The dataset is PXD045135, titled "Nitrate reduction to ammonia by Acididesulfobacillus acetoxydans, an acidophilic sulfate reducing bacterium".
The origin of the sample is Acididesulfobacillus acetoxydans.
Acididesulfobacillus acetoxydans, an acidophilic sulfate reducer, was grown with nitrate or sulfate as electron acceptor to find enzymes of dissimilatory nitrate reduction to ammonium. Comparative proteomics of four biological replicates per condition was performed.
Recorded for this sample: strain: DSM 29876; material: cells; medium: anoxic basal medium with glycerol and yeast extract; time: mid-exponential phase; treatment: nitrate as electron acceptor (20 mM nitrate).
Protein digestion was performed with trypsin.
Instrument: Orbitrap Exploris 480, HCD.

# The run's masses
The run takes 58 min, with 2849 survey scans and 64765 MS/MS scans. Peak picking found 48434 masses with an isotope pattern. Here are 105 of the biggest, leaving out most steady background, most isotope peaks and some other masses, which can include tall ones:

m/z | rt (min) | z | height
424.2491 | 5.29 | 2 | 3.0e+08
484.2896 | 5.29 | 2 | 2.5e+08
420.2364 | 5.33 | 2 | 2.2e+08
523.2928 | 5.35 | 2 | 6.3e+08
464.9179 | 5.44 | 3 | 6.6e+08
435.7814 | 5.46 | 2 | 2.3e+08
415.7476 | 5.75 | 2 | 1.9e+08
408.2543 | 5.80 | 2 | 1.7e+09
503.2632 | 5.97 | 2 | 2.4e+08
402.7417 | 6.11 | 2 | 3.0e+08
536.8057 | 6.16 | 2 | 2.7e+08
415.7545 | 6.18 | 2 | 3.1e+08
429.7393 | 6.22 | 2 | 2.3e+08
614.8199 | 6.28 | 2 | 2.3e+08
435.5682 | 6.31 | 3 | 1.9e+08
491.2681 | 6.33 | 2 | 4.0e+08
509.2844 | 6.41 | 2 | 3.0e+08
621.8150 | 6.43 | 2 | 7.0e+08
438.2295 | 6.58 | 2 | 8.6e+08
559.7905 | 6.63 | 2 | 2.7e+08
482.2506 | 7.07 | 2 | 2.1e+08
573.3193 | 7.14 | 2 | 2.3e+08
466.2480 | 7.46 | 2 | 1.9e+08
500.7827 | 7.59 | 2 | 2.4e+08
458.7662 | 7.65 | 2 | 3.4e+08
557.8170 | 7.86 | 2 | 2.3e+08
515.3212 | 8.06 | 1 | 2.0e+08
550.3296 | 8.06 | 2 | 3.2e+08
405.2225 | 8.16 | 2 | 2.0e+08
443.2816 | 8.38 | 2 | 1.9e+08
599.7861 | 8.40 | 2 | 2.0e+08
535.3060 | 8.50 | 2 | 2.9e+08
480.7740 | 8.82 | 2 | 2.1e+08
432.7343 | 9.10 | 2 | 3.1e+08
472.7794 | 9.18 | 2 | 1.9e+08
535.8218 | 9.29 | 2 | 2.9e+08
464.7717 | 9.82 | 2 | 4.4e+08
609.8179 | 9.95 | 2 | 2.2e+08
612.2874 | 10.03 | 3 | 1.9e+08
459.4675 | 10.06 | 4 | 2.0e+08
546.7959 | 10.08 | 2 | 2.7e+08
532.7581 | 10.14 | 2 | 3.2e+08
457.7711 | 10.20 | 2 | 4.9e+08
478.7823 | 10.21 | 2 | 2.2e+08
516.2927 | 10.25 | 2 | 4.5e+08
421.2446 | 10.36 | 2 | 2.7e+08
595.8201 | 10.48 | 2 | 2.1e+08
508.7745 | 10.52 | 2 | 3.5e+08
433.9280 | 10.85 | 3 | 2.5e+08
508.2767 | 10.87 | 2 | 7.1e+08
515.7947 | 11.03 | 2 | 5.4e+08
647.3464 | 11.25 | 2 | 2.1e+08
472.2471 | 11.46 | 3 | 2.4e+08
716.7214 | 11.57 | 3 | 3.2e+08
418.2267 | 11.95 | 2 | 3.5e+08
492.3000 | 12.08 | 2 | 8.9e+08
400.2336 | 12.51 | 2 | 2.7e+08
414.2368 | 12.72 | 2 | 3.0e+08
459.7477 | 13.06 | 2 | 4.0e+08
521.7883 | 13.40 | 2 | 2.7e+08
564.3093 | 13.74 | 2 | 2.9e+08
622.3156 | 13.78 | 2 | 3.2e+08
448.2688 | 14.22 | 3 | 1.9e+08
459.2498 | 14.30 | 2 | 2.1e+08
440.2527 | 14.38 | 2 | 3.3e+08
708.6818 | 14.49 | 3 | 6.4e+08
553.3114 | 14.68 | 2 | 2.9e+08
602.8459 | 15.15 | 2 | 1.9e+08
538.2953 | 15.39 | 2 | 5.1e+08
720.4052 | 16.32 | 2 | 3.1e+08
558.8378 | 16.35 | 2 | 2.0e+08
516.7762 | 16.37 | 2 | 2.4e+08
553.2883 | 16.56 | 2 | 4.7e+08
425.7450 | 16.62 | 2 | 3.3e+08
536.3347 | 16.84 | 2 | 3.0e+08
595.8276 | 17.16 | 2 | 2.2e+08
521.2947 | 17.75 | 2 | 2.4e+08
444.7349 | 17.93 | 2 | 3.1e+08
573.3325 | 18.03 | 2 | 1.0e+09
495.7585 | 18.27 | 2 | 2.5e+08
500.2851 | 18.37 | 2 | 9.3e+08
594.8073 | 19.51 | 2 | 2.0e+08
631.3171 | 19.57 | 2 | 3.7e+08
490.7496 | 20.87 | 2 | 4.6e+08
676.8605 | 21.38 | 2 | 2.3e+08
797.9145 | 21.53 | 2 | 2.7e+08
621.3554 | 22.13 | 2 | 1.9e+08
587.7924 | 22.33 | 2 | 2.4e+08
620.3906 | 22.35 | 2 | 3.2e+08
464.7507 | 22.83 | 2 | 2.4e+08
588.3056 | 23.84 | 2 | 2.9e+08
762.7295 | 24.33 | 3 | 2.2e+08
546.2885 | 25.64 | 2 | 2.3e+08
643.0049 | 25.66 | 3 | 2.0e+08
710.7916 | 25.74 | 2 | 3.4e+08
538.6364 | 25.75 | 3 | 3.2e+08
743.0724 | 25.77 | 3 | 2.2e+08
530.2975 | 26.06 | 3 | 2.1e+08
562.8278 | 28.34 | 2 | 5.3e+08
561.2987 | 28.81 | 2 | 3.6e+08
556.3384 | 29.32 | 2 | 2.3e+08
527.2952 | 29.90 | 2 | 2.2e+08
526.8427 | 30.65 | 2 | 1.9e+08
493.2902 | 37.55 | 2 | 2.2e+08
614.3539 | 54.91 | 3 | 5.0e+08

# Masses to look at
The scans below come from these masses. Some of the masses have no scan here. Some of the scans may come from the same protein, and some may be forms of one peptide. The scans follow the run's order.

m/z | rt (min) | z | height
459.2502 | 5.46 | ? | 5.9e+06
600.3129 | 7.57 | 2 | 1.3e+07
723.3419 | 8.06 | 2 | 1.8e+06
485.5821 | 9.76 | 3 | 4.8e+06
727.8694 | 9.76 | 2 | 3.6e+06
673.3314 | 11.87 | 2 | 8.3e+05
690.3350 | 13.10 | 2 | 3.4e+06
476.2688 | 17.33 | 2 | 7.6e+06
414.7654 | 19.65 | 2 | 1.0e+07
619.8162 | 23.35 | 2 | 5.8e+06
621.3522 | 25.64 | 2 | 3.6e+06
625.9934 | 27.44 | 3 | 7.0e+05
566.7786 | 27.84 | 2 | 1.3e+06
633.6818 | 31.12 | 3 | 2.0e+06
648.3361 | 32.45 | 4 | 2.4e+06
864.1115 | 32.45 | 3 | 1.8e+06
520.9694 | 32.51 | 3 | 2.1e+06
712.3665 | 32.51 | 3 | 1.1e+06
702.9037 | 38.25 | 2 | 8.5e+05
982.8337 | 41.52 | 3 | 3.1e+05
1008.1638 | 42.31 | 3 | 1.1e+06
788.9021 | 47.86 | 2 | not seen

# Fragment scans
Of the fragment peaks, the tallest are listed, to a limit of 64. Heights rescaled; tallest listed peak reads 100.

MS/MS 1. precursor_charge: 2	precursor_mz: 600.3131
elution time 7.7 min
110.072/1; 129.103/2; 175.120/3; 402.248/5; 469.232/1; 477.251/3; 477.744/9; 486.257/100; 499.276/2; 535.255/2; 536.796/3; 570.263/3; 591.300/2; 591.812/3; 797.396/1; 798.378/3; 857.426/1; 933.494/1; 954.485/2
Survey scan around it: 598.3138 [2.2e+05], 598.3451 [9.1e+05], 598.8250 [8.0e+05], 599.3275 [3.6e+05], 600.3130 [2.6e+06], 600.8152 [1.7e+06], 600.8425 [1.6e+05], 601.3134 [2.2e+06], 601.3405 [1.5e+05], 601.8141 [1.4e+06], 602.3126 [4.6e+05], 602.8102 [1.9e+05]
Peptide: LDPSRNDNLR
Conf.: 0.90
Explained peaks:
m/z 175.120: y1+
m/z 402.248: y3+
m/z 486.257: y8++
m/z 798.378: b7+
m/z 857.426: y7-NH3+
m/z 954.485: y8-NH3+
m/z 477.251: y8-H2O++
m/z 477.744: y8-NH3++
m/z 535.255: y9-NH3++
m/z 591.300: prec-H2O++
m/z 570.263: int. PSRND

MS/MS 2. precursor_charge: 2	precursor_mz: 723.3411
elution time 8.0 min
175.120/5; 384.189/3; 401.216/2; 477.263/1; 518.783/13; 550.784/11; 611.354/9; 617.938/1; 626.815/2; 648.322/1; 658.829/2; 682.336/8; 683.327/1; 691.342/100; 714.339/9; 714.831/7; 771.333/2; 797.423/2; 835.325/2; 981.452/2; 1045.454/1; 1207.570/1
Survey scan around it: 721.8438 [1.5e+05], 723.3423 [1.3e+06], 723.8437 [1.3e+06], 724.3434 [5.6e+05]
Peptide: ETDM(ox)RGEPLPER
Conf.: 0.99
Explained peaks:
m/z 175.120: y1+
m/z 401.216: y3+
m/z 611.354: y5+
m/z 797.423: y7+
m/z 477.263: y8++
m/z 550.784: y9++
m/z 658.829: y11++
m/z 835.325: b7+
m/z 1045.454: b9+
m/z 384.189: y3-NH3+
m/z 518.783: y9-CH4SO++
m/z 771.333: b7-CH4SO+
m/z 1207.570: b11-CH4SO+
m/z 691.342: prec-CH4SO++
m/z 714.339: prec-H2O++
m/z 714.831: prec-NH3++

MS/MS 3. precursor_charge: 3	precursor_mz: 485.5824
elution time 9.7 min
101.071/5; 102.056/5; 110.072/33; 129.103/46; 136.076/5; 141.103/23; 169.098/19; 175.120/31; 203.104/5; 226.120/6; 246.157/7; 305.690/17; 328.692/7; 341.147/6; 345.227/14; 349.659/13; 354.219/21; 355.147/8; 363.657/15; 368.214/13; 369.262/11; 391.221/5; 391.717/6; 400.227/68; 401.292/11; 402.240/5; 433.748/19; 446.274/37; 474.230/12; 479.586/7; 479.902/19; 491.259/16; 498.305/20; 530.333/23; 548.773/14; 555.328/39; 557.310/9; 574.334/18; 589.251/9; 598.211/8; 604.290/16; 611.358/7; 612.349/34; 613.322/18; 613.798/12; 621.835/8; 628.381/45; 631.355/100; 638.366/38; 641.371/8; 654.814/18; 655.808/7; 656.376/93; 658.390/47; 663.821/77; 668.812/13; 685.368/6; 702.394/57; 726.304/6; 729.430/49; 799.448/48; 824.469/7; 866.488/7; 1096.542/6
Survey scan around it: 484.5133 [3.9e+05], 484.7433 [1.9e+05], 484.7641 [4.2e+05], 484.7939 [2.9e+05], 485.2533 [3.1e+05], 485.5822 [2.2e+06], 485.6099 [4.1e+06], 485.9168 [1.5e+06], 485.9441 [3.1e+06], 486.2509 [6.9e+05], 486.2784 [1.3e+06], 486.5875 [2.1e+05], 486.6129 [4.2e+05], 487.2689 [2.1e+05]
Peptide: KTEDDHAQELLR
Conf.: 0.99
Explained peaks:
m/z 175.120: y1+
m/z 401.292: y3+
m/z 530.333: y4+
m/z 658.390: y5+
m/z 729.430: y6+
m/z 866.488: y7+
m/z 433.748: y7++
m/z 491.259: y8++
m/z 1096.542: y9+
m/z 548.773: y9++
m/z 663.821: y11++
m/z 589.251: b5+
m/z 726.304: b6+
m/z 363.657: b6++
m/z 641.371: y5-NH3+
m/z 604.290: y10-H2O++
m/z 654.814: y11-H2O++
m/z 355.147: b6-NH3++
m/z 479.902: prec-NH3+++
m/z 101.071: imm. Q
m/z 102.056: imm. E
m/z 110.072: imm. H
Looks chimeric with: RVLEGTPAGQTVAR [z=3] - y2+ 246.157, y3+ 345.227, b3+ 369.262, y4+ 446.274, b4+ 498.305, b5+ 555.328, y5+ 574.334, y6+ 631.355, b6+ 656.376, y7+ 702.394, y8+ 799.448, b8+ 824.469

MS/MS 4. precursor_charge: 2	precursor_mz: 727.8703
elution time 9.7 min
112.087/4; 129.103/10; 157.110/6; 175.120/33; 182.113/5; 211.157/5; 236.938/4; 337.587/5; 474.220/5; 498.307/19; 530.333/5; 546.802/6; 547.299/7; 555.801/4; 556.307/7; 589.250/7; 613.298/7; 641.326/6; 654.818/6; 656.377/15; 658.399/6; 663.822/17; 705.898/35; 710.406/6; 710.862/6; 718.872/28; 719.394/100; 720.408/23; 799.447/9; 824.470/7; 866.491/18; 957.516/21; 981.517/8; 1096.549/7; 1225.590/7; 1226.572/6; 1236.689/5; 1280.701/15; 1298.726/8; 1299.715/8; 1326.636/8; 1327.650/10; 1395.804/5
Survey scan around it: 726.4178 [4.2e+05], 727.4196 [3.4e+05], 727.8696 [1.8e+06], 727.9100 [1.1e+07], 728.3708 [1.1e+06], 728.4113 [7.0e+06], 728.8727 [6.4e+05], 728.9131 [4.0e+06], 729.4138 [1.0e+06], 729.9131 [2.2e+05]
Same neutral mass as scan 3, in a different charge state and at about the same time. Shared peaks include that scan's b5+, y1+, y4+, y5+, y7+, y9+ and y11++.
Peptide: KTEDDHAQELLR
Conf.: 0.99
Explained peaks:
m/z 175.120: y1+
m/z 530.333: y4+
m/z 658.399: y5+
m/z 866.491: y7+
m/z 981.517: y8+
m/z 1096.549: y9+
m/z 1225.590: y10+
m/z 613.298: y10++
m/z 1326.636: y11+
m/z 663.822: y11++
m/z 474.220: b4+
m/z 589.250: b5+
m/z 157.110: y1-H2O+
m/z 654.818: y11-H2O++
m/z 718.872: prec-H2O++
m/z 112.087: imm. R-NH3
m/z 1327.650: y11+ isotope
Looks chimeric with: RVLEGTPAGQTVAR [z=2] - b4+ 498.307, b6+ 656.377, y8+ 799.447, b8+ 824.470, y10+ 957.516, b13+ 1280.701

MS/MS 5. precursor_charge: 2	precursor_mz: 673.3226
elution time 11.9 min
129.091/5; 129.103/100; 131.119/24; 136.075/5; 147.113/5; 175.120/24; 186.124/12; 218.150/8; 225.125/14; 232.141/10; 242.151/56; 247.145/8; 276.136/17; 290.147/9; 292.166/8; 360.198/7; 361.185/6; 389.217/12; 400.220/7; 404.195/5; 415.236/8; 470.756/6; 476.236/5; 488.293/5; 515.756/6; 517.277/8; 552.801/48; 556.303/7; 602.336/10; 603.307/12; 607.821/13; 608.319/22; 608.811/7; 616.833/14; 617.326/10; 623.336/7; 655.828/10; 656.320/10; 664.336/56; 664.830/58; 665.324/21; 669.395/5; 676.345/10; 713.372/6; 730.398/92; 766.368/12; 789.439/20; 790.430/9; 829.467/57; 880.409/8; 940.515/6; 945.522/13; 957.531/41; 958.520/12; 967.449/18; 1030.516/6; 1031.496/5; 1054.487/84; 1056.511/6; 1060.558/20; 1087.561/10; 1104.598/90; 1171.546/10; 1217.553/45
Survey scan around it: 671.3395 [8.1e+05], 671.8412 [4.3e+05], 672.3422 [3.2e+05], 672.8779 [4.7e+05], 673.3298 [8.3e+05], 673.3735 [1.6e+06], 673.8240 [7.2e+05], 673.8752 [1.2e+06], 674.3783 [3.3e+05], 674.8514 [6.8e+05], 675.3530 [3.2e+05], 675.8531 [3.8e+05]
Peptide: KYSSNYLEEGR
Conf.: 0.90
Explained peaks:
m/z 175.120: y1+
m/z 232.141: y2+
m/z 361.185: y3+
m/z 603.307: y5+
m/z 766.368: y6+
m/z 880.409: y7+
m/z 967.449: y8+
m/z 1054.487: y9+
m/z 1217.553: y10+
m/z 292.166: b2+
m/z 1171.546: b10+
m/z 136.075: imm. Y
Looks chimeric with: IQFQVGANKGQR [z=2] - b2+ 242.151, y3+ 360.198, b3+ 389.217, y4+ 488.293, b4+ 517.277, y5+ 602.336, y7+ 730.398, y8+ 829.467, y10+ 1104.598

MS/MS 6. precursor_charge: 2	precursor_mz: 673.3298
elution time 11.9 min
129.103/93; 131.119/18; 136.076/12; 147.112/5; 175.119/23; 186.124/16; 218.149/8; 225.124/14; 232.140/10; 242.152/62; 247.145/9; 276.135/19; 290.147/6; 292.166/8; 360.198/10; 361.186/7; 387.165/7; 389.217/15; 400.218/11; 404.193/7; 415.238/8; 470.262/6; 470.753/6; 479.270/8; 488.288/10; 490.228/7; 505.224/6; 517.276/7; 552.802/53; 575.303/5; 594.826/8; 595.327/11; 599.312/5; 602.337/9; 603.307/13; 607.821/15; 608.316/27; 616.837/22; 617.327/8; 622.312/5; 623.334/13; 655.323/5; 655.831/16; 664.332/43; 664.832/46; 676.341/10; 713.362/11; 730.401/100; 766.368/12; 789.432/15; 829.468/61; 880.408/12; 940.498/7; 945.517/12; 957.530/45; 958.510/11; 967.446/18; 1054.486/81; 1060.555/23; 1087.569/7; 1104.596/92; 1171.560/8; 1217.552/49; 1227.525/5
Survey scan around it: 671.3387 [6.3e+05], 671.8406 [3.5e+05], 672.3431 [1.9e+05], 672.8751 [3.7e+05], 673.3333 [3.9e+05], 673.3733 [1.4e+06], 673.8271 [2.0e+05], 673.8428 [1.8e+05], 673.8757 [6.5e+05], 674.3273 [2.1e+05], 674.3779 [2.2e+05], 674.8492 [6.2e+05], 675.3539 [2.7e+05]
Same precursor as scan 5 and at about the same time. Recurring here: that scan's y2+, y3+, y5+, y6+, y7+, y8+, y9+ and y10+.
Peptide: KYSSNYLEEGR
Conf.: 0.99
Explained peaks:
m/z 175.119: y1+
m/z 232.140: y2+
m/z 361.186: y3+
m/z 490.228: y4+
m/z 603.307: y5+
m/z 766.368: y6+
m/z 880.408: y7+
m/z 967.446: y8+
m/z 1054.486: y9+
m/z 1217.552: y10+
m/z 292.166: b2+
m/z 136.076: imm. Y
Looks chimeric with: IQFQVGANKGQR [z=2] - b2+ 242.152, y3+ 360.198, b3+ 389.217, b4+ 517.276, y5+ 602.337, y7+ 730.401, y8+ 829.468, y9+ 957.530, y10+ 1104.596

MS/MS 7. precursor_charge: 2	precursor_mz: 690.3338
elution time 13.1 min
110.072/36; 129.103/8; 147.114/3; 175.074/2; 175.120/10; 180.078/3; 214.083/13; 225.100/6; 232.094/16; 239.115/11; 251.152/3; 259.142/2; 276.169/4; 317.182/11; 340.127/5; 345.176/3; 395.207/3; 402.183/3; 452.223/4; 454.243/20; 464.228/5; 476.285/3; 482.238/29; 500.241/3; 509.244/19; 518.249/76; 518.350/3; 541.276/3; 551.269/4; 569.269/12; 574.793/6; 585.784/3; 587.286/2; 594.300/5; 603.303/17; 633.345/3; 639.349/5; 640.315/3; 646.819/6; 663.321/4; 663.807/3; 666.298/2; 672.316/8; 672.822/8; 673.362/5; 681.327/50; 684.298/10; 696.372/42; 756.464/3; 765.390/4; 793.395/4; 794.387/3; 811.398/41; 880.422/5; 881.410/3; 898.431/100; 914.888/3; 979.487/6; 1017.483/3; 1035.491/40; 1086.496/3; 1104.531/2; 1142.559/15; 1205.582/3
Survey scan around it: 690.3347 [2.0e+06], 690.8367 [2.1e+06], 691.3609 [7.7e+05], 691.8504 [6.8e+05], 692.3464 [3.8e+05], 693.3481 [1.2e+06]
Peptide: SSGLHSN(deam)GYSLTR
Conf.: 0.99
Explained peaks:
m/z 175.120: y1+
m/z 276.169: y2+
m/z 476.285: y4+
m/z 639.349: y5+
m/z 696.372: y6+
m/z 811.398: y7+
m/z 898.431: y8+
m/z 1035.491: y9+
m/z 518.249: y9++
m/z 574.793: y10++
m/z 603.303: y11++
m/z 646.819: y12++
m/z 175.074: b2+
m/z 232.094: b3+
m/z 345.176: b4+
m/z 482.238: b5+
m/z 569.269: b6+
m/z 684.298: b7+
m/z 259.142: y2-NH3+
m/z 793.395: y7-H2O+
m/z 880.422: y8-H2O+
m/z 881.410: y8-NH3+
m/z 1017.483: y9-H2O+
m/z 509.244: y9-H2O++
m/z 594.300: y11-H2O++
m/z 214.083: b3-H2O+
m/z 464.228: b5-H2O+
m/z 1086.496: b11-H2O+
m/z 317.182: a4+
m/z 454.243: a5+
m/z 541.276: a6+
m/z 681.327: prec-H2O++
m/z 225.100: int. HS
m/z 251.152: int. LH
m/z 340.127: int. HSN(deam)
m/z 395.207: int. SGLH
m/z 110.072: imm. H

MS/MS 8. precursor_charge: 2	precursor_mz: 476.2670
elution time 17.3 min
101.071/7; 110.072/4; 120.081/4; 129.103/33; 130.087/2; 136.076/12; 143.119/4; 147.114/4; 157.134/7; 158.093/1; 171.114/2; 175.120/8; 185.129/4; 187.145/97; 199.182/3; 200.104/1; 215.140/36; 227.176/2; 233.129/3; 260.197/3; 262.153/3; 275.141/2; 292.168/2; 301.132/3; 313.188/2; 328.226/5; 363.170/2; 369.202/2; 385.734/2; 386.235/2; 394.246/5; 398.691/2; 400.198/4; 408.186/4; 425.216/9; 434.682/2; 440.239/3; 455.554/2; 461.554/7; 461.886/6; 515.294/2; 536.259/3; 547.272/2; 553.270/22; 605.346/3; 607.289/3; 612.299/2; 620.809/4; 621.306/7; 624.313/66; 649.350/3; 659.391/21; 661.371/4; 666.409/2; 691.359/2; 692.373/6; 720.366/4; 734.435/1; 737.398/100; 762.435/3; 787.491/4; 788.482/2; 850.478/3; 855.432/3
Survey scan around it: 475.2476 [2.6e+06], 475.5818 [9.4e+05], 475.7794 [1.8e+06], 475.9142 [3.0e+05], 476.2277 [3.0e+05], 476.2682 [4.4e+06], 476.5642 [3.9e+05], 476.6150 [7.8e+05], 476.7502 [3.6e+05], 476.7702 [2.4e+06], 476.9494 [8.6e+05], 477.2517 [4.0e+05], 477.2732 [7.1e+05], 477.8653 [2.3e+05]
Peptide: TLLAQYSR
Conf.: 0.99
Explained peaks:
m/z 175.120: y1+
m/z 262.153: y2+
m/z 425.216: y3+
m/z 553.270: y4+
m/z 624.313: y5+
m/z 737.398: y6+
m/z 369.202: y6++
m/z 850.478: y7+
m/z 215.140: b2+
m/z 328.226: b3+
m/z 158.093: y1-NH3+
m/z 408.186: y3-NH3+
m/z 607.289: y5-NH3+
m/z 720.366: y6-NH3+
m/z 187.145: a2+
m/z 157.134: int. LA-CO
m/z 185.129: int. LA
m/z 199.182: int. LL-CO
m/z 200.104: int. AQ
m/z 227.176: int. LL
m/z 313.188: int. LAQ
m/z 363.170: int. AQY
m/z 101.071: imm. Q
m/z 136.076: imm. Y

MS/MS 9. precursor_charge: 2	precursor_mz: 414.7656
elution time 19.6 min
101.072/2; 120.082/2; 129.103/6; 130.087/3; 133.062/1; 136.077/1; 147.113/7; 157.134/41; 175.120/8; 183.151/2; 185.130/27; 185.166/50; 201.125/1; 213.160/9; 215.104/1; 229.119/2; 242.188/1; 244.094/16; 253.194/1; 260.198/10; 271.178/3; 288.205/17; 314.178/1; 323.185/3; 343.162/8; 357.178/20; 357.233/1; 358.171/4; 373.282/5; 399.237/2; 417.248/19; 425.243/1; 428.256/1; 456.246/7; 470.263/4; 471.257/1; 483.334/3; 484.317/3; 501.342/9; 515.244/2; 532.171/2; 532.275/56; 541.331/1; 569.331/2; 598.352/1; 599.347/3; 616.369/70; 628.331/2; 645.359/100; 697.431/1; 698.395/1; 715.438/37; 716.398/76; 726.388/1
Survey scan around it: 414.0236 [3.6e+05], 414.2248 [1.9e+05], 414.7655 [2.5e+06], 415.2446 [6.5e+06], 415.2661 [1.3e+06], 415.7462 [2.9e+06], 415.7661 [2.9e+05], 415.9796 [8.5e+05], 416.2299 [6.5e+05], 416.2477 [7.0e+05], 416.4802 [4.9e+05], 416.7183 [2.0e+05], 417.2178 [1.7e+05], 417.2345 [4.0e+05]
Peptide: LVDQLLK
Conf.: 0.99
Explained peaks:
m/z 147.113: y1+
m/z 260.198: y2+
m/z 373.282: y3+
m/z 501.342: y4+
m/z 616.369: y5+
m/z 715.438: y6+
m/z 213.160: b2+
m/z 456.246: b4+
m/z 569.331: b5+
m/z 129.103: y1-H2O+
m/z 130.087: y1-NH3+
m/z 242.188: y2-H2O+
m/z 483.334: y4-H2O+
m/z 484.317: y4-NH3+
m/z 598.352: y5-H2O+
m/z 599.347: y5-NH3+
m/z 697.431: y6-H2O+
m/z 185.166: a2+
m/z 343.162: int. VDQ
m/z 357.178: int. DQL
m/z 470.263: int. DQLL
m/z 101.072: imm. Q

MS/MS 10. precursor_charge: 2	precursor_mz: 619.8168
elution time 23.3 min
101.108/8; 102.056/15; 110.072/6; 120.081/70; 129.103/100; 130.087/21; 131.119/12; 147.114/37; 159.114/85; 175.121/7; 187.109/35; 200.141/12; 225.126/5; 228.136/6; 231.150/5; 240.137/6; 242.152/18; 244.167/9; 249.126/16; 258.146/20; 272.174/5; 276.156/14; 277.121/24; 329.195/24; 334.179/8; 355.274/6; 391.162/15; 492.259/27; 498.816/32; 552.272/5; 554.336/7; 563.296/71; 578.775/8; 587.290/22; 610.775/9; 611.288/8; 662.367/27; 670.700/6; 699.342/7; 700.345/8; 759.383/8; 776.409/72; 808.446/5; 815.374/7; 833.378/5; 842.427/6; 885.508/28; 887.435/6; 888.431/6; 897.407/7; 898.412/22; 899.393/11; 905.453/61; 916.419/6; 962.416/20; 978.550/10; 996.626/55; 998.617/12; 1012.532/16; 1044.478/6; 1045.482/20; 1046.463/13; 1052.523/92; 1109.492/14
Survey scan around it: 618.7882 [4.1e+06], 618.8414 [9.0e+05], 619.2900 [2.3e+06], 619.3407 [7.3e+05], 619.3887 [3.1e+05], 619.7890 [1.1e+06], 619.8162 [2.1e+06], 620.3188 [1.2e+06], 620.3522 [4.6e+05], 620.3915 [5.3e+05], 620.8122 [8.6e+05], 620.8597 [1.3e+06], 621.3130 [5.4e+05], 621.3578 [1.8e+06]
Peptide: SVFENVAYGPR
Conf.: 0.99
Explained peaks:
m/z 175.121: y1+
m/z 272.174: y2+
m/z 329.195: y3+
m/z 492.259: y4+
m/z 563.296: y5+
m/z 662.367: y6+
m/z 776.409: y7+
m/z 905.453: y8+
m/z 1052.523: y9+
m/z 187.109: b2+
m/z 334.179: b3+
m/z 759.383: y7-NH3+
m/z 887.435: y8-H2O+
m/z 888.431: y8-NH3+
m/z 159.114: a2+
m/z 249.126: int. FE-CO
m/z 277.121: int. FE
m/z 391.162: int. FEN
m/z 102.056: imm. E
m/z 120.081: imm. F

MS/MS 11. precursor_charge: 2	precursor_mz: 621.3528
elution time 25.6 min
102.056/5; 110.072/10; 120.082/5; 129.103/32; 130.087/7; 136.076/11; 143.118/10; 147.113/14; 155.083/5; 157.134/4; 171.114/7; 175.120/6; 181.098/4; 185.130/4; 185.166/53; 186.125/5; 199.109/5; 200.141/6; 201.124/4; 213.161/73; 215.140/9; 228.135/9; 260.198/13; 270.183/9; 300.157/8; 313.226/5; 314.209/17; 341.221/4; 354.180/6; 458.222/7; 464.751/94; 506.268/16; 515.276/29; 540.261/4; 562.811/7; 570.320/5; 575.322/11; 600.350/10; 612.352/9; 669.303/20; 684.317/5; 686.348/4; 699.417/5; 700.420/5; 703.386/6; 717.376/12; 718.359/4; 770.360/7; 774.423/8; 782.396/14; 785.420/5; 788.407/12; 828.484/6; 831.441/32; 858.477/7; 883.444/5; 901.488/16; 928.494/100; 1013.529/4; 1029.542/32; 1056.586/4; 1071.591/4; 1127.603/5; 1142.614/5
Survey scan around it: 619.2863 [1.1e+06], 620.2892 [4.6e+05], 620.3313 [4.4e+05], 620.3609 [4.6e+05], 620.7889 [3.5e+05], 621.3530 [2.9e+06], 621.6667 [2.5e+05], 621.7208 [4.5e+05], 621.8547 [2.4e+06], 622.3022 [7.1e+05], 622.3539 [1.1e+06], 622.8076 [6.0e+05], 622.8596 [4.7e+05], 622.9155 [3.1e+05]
Peptide: VLTPGAQWEIK
Conf.: 0.99
Explained peaks:
m/z 147.113: y1+
m/z 260.198: y2+
m/z 575.322: y4+
m/z 703.386: y5+
m/z 774.423: y6+
m/z 831.441: y7+
m/z 928.494: y8+
m/z 464.751: y8++
m/z 1029.542: y9+
m/z 515.276: y9++
m/z 213.161: b2+
m/z 314.209: b3+
m/z 129.103: y1-H2O+
m/z 130.087: y1-NH3+
m/z 686.348: y5-NH3+
m/z 506.268: y9-H2O++
m/z 562.811: y10-H2O++
m/z 185.166: a2+
m/z 612.352: prec-H2O++
m/z 155.083: int. PG
m/z 171.114: int. TP-CO
m/z 181.098: int. TP-H2O
m/z 199.109: int. TP
m/z 215.140: int. LT
m/z 354.180: int. PGAQ
m/z 540.261: int. PGAQW
m/z 669.303: int. PGAQWE
m/z 102.056: imm. E

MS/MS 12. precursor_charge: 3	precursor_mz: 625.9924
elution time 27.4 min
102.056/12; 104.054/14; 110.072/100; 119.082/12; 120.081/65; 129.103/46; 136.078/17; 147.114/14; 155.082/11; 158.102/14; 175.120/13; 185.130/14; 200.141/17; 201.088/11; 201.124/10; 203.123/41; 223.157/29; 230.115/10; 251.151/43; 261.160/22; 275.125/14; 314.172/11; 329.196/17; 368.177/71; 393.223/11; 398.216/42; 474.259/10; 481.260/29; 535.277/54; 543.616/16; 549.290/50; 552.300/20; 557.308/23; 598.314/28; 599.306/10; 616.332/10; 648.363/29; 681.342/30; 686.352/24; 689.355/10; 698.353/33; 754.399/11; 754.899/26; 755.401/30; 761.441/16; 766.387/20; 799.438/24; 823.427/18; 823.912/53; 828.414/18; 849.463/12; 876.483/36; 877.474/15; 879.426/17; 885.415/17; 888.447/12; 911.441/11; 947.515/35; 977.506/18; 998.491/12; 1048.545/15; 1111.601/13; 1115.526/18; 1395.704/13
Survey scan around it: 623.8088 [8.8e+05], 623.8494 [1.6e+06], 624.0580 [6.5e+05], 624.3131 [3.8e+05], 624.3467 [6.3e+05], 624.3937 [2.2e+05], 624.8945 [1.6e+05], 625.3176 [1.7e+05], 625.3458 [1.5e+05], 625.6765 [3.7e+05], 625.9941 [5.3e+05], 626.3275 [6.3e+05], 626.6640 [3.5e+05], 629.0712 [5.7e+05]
Peptide: MVHIAEFTADLIHHNK
Conf.: 0.99
Explained peaks:
m/z 147.114: y1+
m/z 261.160: y2+
m/z 398.216: y3+
m/z 535.277: y4+
m/z 648.363: y5+
m/z 761.441: y6+
m/z 876.483: y7+
m/z 947.515: y8+
m/z 474.259: y8++
m/z 1048.545: y9+
m/z 598.314: y10++
m/z 1395.704: y12+
m/z 698.353: y12++
m/z 754.899: y13++
m/z 823.427: y14++
m/z 549.290: y14+++
m/z 368.177: b3+
m/z 481.260: b4+
m/z 552.300: b5+
m/z 681.342: b6+
m/z 828.414: b7+
m/z 1115.526: b10+
m/z 129.103: y1-H2O+
m/z 689.355: y12-H2O++
m/z 911.441: b8-H2O+
m/z 203.123: a2+
m/z 185.130: int. IA
m/z 201.088: int. AE
m/z 223.157: int. HI-CO
m/z 251.151: int. HI
m/z 275.125: int. HH
m/z 314.172: int. IAE
m/z 102.056: imm. E
m/z 104.054: imm. M
m/z 110.072: imm. H
m/z 120.081: imm. F
m/z 755.401: y13++ isotope

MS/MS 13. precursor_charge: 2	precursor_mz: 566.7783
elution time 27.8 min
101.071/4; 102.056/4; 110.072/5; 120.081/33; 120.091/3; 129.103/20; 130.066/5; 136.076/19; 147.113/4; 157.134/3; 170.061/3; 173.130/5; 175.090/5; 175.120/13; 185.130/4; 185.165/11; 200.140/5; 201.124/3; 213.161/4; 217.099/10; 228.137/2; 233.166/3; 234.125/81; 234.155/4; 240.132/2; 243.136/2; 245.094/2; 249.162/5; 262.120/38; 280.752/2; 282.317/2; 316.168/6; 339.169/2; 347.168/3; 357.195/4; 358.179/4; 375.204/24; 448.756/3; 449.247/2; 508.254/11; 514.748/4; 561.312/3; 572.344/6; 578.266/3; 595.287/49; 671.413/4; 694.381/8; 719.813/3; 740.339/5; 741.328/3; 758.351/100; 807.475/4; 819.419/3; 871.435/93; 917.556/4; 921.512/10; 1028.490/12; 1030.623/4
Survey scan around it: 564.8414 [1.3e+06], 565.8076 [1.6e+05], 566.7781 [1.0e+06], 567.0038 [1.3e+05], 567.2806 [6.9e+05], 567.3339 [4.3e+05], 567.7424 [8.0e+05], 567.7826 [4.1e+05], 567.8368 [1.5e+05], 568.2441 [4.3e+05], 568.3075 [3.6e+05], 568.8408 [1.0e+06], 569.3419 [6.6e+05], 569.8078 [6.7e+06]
Peptide: NFLYSGFER
Conf.: 0.99
Explained peaks:
m/z 175.120: y1+
m/z 508.254: y4+
m/z 595.287: y5+
m/z 758.351: y6+
m/z 871.435: y7+
m/z 262.120: b2+
m/z 375.204: b3+
m/z 740.339: y6-H2O+
m/z 741.328: y6-NH3+
m/z 245.094: b2-NH3+
m/z 357.195: b3-H2O+
m/z 358.179: b3-NH3+
m/z 234.125: a2+
m/z 102.056: imm. E
m/z 120.081: imm. F
m/z 136.076: imm. Y

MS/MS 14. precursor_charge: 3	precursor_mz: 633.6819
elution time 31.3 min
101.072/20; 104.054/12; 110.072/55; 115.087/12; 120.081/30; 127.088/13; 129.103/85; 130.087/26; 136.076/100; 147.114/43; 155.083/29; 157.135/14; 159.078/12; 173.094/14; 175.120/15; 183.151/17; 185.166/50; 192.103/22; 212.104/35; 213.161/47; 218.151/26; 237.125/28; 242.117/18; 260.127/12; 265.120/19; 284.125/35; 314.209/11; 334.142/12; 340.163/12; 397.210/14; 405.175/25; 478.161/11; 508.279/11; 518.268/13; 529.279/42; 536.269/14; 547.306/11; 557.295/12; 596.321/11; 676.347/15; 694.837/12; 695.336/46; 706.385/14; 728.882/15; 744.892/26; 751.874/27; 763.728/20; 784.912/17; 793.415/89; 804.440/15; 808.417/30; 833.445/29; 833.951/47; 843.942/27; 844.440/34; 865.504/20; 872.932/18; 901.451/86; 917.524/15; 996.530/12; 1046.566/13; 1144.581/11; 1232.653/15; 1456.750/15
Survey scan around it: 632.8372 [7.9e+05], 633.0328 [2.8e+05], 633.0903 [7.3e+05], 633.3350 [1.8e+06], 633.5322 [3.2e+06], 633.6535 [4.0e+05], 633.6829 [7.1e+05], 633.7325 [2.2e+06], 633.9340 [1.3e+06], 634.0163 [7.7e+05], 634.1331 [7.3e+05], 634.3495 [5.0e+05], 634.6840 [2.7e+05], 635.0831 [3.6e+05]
Against scan 11, the neutral mass is about 657.33 Da heavier. Shared peaks include scan 11's b2+ and b3+. Moved by the same mass, divided by the ion's charge: scan 11's y1+ to 804.440 (y6+ here), y2+ to 917.524 (y7+ here), y4+ to 1232.653 (y9+ here), y8++ to 793.415 (y13++ here), y9++ to 843.942 (y14++ here).
Peptide: VLTPGAQWEIKEMLQR
Conf.: 0.99
Explained peaks:
m/z 175.120: y1+
m/z 547.306: y4+
m/z 676.347: y5+
m/z 804.440: y6+
m/z 917.524: y7+
m/z 1046.566: y8+
m/z 1232.653: y9+
m/z 744.892: y12++
m/z 793.415: y13++
m/z 529.279: y13+++
m/z 843.942: y14++
m/z 213.161: b2+
m/z 314.209: b3+
m/z 784.912: y13-NH3++
m/z 185.166: a2+
m/z 101.072: imm. Q
m/z 104.054: imm. M
m/z 844.440: y14++ isotope

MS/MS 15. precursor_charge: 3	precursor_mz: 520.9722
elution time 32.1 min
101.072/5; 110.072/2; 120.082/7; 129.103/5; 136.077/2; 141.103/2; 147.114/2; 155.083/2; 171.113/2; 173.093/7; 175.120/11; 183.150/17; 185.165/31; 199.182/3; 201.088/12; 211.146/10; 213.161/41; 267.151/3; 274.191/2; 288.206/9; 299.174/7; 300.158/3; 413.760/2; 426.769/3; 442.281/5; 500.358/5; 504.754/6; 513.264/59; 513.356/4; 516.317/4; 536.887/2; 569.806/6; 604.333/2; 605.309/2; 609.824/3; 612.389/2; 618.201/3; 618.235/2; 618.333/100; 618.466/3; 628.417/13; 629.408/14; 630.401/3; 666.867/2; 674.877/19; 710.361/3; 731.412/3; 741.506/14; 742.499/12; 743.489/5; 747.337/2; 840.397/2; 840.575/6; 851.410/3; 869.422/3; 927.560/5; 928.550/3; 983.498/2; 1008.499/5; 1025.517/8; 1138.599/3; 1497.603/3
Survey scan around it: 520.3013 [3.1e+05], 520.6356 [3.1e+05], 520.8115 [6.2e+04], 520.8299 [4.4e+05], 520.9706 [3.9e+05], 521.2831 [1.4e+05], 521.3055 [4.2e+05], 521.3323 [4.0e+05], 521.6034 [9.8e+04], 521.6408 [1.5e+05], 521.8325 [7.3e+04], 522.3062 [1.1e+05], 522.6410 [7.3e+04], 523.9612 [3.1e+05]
Peptide: VLIPLPAFSEYRR
Conf.: 0.99
Explained peaks:
m/z 175.120: y1+
m/z 710.361: y5+
m/z 1025.517: y8+
m/z 513.264: y8++
m/z 1138.599: y9+
m/z 569.806: y9++
m/z 618.333: y10++
m/z 674.877: y11++
m/z 731.412: y12++
m/z 213.161: b2+
m/z 840.397: y6-NH3+
m/z 1008.499: y8-NH3+
m/z 504.754: y8-NH3++
m/z 609.824: y10-NH3++
m/z 185.165: a2+
m/z 183.150: int. IP-CO
m/z 211.146: int. IP
m/z 120.082: imm. F
m/z 136.077: imm. Y

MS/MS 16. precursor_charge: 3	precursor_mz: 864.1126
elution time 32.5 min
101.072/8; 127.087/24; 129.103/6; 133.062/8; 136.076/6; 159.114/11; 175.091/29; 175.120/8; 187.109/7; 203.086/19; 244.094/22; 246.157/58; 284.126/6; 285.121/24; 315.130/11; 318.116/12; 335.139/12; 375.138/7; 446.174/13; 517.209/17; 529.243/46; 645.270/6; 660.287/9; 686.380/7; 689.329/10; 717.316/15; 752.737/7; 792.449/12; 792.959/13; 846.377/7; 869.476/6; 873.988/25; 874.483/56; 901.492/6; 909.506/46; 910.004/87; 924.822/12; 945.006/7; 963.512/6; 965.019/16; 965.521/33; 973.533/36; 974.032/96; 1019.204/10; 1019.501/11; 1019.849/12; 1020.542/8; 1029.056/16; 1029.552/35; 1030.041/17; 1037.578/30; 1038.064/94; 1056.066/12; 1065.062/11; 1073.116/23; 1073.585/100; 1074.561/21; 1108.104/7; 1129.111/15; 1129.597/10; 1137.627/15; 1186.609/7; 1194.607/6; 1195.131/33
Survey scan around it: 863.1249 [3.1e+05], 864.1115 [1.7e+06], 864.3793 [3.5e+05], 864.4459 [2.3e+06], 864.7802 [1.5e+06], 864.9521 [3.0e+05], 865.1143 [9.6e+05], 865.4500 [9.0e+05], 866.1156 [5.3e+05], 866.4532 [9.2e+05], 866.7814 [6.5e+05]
Peptide: AMDQAQQAYNELLALGVKREDAR
Conf.: 0.90
Explained peaks:
m/z 175.120: y1+
m/z 246.157: y2+
m/z 792.449: y14++
m/z 873.988: y15++
m/z 909.506: y16++
m/z 973.533: y17++
m/z 1037.578: y18++
m/z 1194.607: y21++
m/z 203.086: b2+
m/z 318.116: b3+
m/z 446.174: b4+
m/z 517.209: b5+
m/z 645.270: b6+
m/z 965.019: y17-NH3++
m/z 1029.056: y18-NH3++
m/z 175.091: a2+
m/z 315.130: int. DQA
m/z 375.138: int. MDQ
m/z 101.072: imm. Q
m/z 136.076: imm. Y
m/z 910.004: y16++ isotope
m/z 965.521: y17-NH3++ isotope
m/z 1029.552: y18-NH3++ isotope

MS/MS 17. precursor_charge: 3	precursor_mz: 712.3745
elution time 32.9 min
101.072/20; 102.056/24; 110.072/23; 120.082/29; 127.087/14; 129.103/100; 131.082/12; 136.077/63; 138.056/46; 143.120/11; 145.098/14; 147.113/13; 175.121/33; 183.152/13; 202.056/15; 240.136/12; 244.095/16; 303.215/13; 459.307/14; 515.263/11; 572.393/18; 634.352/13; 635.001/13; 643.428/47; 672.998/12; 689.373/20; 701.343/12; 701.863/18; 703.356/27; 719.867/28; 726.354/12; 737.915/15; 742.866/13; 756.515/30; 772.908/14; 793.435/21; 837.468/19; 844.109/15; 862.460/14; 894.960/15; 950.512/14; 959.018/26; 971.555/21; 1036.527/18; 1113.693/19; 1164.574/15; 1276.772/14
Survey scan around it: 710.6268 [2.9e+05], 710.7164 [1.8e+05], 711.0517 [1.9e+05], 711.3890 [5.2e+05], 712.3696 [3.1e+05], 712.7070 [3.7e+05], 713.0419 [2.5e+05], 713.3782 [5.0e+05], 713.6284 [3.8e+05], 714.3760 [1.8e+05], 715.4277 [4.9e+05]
Peptide: AM(ox)DQAQQAYNELLALGVKR
Conf.: 0.99
Explained peaks:
m/z 175.121: y1+
m/z 303.215: y2+
m/z 459.307: y4+
m/z 572.393: y5+
m/z 643.428: y6+
m/z 756.515: y7+
m/z 737.915: y13++
m/z 837.468: y15++
m/z 959.018: y17++
m/z 793.435: y14-NH3++
m/z 950.512: y17-NH3++
m/z 101.072: imm. Q
m/z 102.056: imm. E
m/z 136.077: imm. Y

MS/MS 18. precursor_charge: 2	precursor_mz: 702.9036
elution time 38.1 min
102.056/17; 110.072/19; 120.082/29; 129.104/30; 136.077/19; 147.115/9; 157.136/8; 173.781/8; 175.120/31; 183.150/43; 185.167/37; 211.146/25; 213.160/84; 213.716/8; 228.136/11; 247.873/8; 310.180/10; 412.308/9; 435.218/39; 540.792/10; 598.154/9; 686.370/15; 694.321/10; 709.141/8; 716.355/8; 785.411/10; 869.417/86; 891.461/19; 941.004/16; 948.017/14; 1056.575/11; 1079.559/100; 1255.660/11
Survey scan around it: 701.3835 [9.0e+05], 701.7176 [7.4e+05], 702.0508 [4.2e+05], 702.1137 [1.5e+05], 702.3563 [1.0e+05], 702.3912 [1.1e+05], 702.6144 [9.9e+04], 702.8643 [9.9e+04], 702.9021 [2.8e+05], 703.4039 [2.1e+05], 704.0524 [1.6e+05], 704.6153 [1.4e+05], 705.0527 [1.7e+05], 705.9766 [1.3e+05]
Against scan 15, this peptide measures about 156.10 Da lighter. Shared peaks include that scan's b2+ and y1+. Moved by the same mass, divided by the ion's charge: that scan's y8+ to 869.417 (y7+ here), y8++ to 435.218 (y7++ here).
Peptide: VLIPLPAFSEYR
Conf.: 0.90
Explained peaks:
m/z 175.120: y1+
m/z 869.417: y7+
m/z 435.218: y7++
m/z 1079.559: y9+
m/z 213.160: b2+
m/z 185.167: a2+
m/z 183.150: int. IP-CO
m/z 211.146: int. IP
m/z 102.056: imm. E
m/z 120.082: imm. F
m/z 136.077: imm. Y

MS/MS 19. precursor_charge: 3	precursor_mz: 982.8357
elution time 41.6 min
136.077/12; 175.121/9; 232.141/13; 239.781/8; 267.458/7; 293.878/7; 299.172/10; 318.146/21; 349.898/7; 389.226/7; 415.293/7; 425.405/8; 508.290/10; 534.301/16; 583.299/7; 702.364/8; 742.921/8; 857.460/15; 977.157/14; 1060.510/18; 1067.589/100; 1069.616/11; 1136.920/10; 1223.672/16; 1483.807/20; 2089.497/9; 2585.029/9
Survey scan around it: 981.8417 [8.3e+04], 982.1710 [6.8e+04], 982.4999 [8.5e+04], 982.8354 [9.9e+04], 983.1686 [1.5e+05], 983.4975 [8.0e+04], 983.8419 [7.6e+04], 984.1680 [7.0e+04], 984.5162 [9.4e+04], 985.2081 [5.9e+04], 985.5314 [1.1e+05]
Peptide: NGTYGILSTADAQGNPYGVPLSYVYIGR
Conf.: 0.90
Explained peaks:
m/z 175.121: y1+
m/z 232.141: y2+
m/z 508.290: y4+
m/z 857.460: y7+
m/z 1067.589: y9+
m/z 534.301: y9++
m/z 1223.672: y11+
m/z 1483.807: y13+
m/z 977.157: prec-NH3+++
m/z 318.146: int. PYG
m/z 136.077: imm. Y

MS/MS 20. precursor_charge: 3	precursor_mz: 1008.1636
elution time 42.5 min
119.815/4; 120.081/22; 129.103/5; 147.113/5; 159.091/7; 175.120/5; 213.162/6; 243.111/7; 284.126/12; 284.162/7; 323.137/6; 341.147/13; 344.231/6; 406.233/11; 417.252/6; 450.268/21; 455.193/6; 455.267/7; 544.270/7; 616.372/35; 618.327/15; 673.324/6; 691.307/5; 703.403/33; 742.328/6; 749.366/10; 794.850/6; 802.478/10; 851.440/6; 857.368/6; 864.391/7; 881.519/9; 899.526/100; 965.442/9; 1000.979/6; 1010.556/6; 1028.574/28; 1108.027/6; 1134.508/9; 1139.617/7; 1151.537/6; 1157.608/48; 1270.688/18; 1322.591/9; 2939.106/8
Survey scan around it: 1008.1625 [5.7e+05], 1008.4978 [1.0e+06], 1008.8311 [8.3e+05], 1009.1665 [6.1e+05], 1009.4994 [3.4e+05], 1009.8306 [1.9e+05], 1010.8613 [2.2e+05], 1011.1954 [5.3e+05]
Peptide: VLNQYMDTWNGPADFLEEPVSPITGTK
Conf.: 0.99
Explained peaks:
m/z 147.113: y1+
m/z 406.233: y4+
m/z 616.372: y6+
m/z 703.403: y7+
m/z 802.478: y8+
m/z 899.526: y9+
m/z 450.268: y9++
m/z 1028.574: y10+
m/z 1157.608: y11+
m/z 1270.688: y12+
m/z 213.162: b2+
m/z 455.267: b4+
m/z 618.327: b5+
m/z 749.366: b6+
m/z 864.391: b7+
m/z 965.442: b8+
m/z 1151.537: b9+
m/z 1322.591: b11+
m/z 129.103: y1-H2O+
m/z 881.519: y9-H2O+
m/z 1010.556: y10-H2O+
m/z 1139.617: y11-H2O+
m/z 1134.508: b9-NH3+
m/z 243.111: int. NQ
m/z 284.126: int. PAD
m/z 284.162: int. PVS
m/z 341.147: int. GPAD
m/z 673.324: int. PADFLE
m/z 120.081: imm. F
m/z 159.091: imm. W

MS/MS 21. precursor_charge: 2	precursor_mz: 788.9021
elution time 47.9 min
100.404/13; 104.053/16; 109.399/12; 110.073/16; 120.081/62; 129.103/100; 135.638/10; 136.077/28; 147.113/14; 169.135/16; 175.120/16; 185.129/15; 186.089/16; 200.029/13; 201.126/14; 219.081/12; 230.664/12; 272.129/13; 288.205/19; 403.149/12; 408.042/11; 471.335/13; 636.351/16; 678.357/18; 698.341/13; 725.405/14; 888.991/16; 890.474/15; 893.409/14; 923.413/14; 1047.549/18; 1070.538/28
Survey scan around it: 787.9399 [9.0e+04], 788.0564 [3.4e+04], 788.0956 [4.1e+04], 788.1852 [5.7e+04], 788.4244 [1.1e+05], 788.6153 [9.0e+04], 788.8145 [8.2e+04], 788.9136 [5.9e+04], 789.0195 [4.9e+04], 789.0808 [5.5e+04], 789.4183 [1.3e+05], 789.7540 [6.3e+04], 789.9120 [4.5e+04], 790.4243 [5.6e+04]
Peptide: no confident match

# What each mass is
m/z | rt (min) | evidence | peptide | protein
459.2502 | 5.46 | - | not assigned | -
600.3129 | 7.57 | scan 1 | LDPSRNDNLR | 4Fe-4S ferredoxin, iron-sulphur binding, conserved site (A0A8S0WLJ0)
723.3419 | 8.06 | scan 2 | ETDM(ox)RGEPLPER | 4Fe-4S ferredoxin, iron-sulphur binding, conserved site (A0A8S0WLJ0)
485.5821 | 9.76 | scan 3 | KTEDDHAQELLR | Pyridoxamine 5'-phosphate oxidase (A0A8S0WWX2)
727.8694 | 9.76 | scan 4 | KTEDDHAQELLR | Pyridoxamine 5'-phosphate oxidase (A0A8S0WWX2)
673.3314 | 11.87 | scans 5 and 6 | KYSSNYLEEGR | Pyridoxamine 5'-phosphate oxidase (A0A8S0WWX2)
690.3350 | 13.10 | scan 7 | SSGLHSN(deam)GYSLTR | purM
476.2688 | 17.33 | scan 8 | TLLAQYSR | thyX
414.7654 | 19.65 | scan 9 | LVDQLLK | thyX
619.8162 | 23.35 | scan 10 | SVFENVAYGPR | Phosphate import ATP-binding protein PstB (A0A8S0W3K6)
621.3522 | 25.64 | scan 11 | VLTPGAQWEIK | thyX
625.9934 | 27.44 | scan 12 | MVHIAEFTADLIHHNK | 4Fe-4S ferredoxin, iron-sulphur binding, conserved site (A0A8S0WLJ0)
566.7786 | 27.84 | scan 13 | NFLYSGFER | Aminotransferase (A0A8S0WPH2)
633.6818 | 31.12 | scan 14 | VLTPGAQWEIKEMLQR | thyX
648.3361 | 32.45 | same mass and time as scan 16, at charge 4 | AMDQAQQAYNELLALGVKREDAR | thyX
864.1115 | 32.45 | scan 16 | AMDQAQQAYNELLALGVKREDAR | thyX
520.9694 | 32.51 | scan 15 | VLIPLPAFSEYRR | Aminotransferase (A0A8S0WPH2)
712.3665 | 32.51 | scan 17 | AM(ox)DQAQQAYNELLALGVKR | thyX
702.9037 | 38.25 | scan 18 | VLIPLPAFSEYR | Aminotransferase (A0A8S0WPH2)
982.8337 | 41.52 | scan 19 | NGTYGILSTADAQGNPYGVPLSYVYIGR | Pyridoxamine 5'-phosphate oxidase (A0A8S0WWX2)
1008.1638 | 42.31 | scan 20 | VLNQYMDTWNGPADFLEEPVSPITGTK | 4Fe-4S ferredoxin, iron-sulphur binding, conserved site (A0A8S0WLJ0)
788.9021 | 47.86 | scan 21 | not assigned | -

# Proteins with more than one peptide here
- Scans 1, 2, 12 and 20: 4 peptides of 4Fe-4S ferredoxin, iron-sulphur binding, conserved site (DEACI_0673, A0A8S0WLJ0). These scans cover residues 332-358, 367-382, 385-394 and 521-532 of its 536 residues.
- Scans 3, 4, 5, 6 and 19: 3 peptides of Pyridoxamine 5'-phosphate oxidase (DEACI_1155, A0A8S0WWX2). These scans cover residues 11-50 and 118-128 of its 154 residues.
- Scans 8, 9, 11, 14, 16 and 17: 6 peptides of Flavin-dependent thymidylate synthase (thyX, A0A8S0WLM2). These scans cover residues 45-51, 73-80, 125-147 and 175-190 of its 210 residues.
- Scans 13, 15 and 18: 3 peptides of Aminotransferase (DEACI_2585, A0A8S0WPH2). These scans cover residues 93-105 and 282-290 of its 373 residues.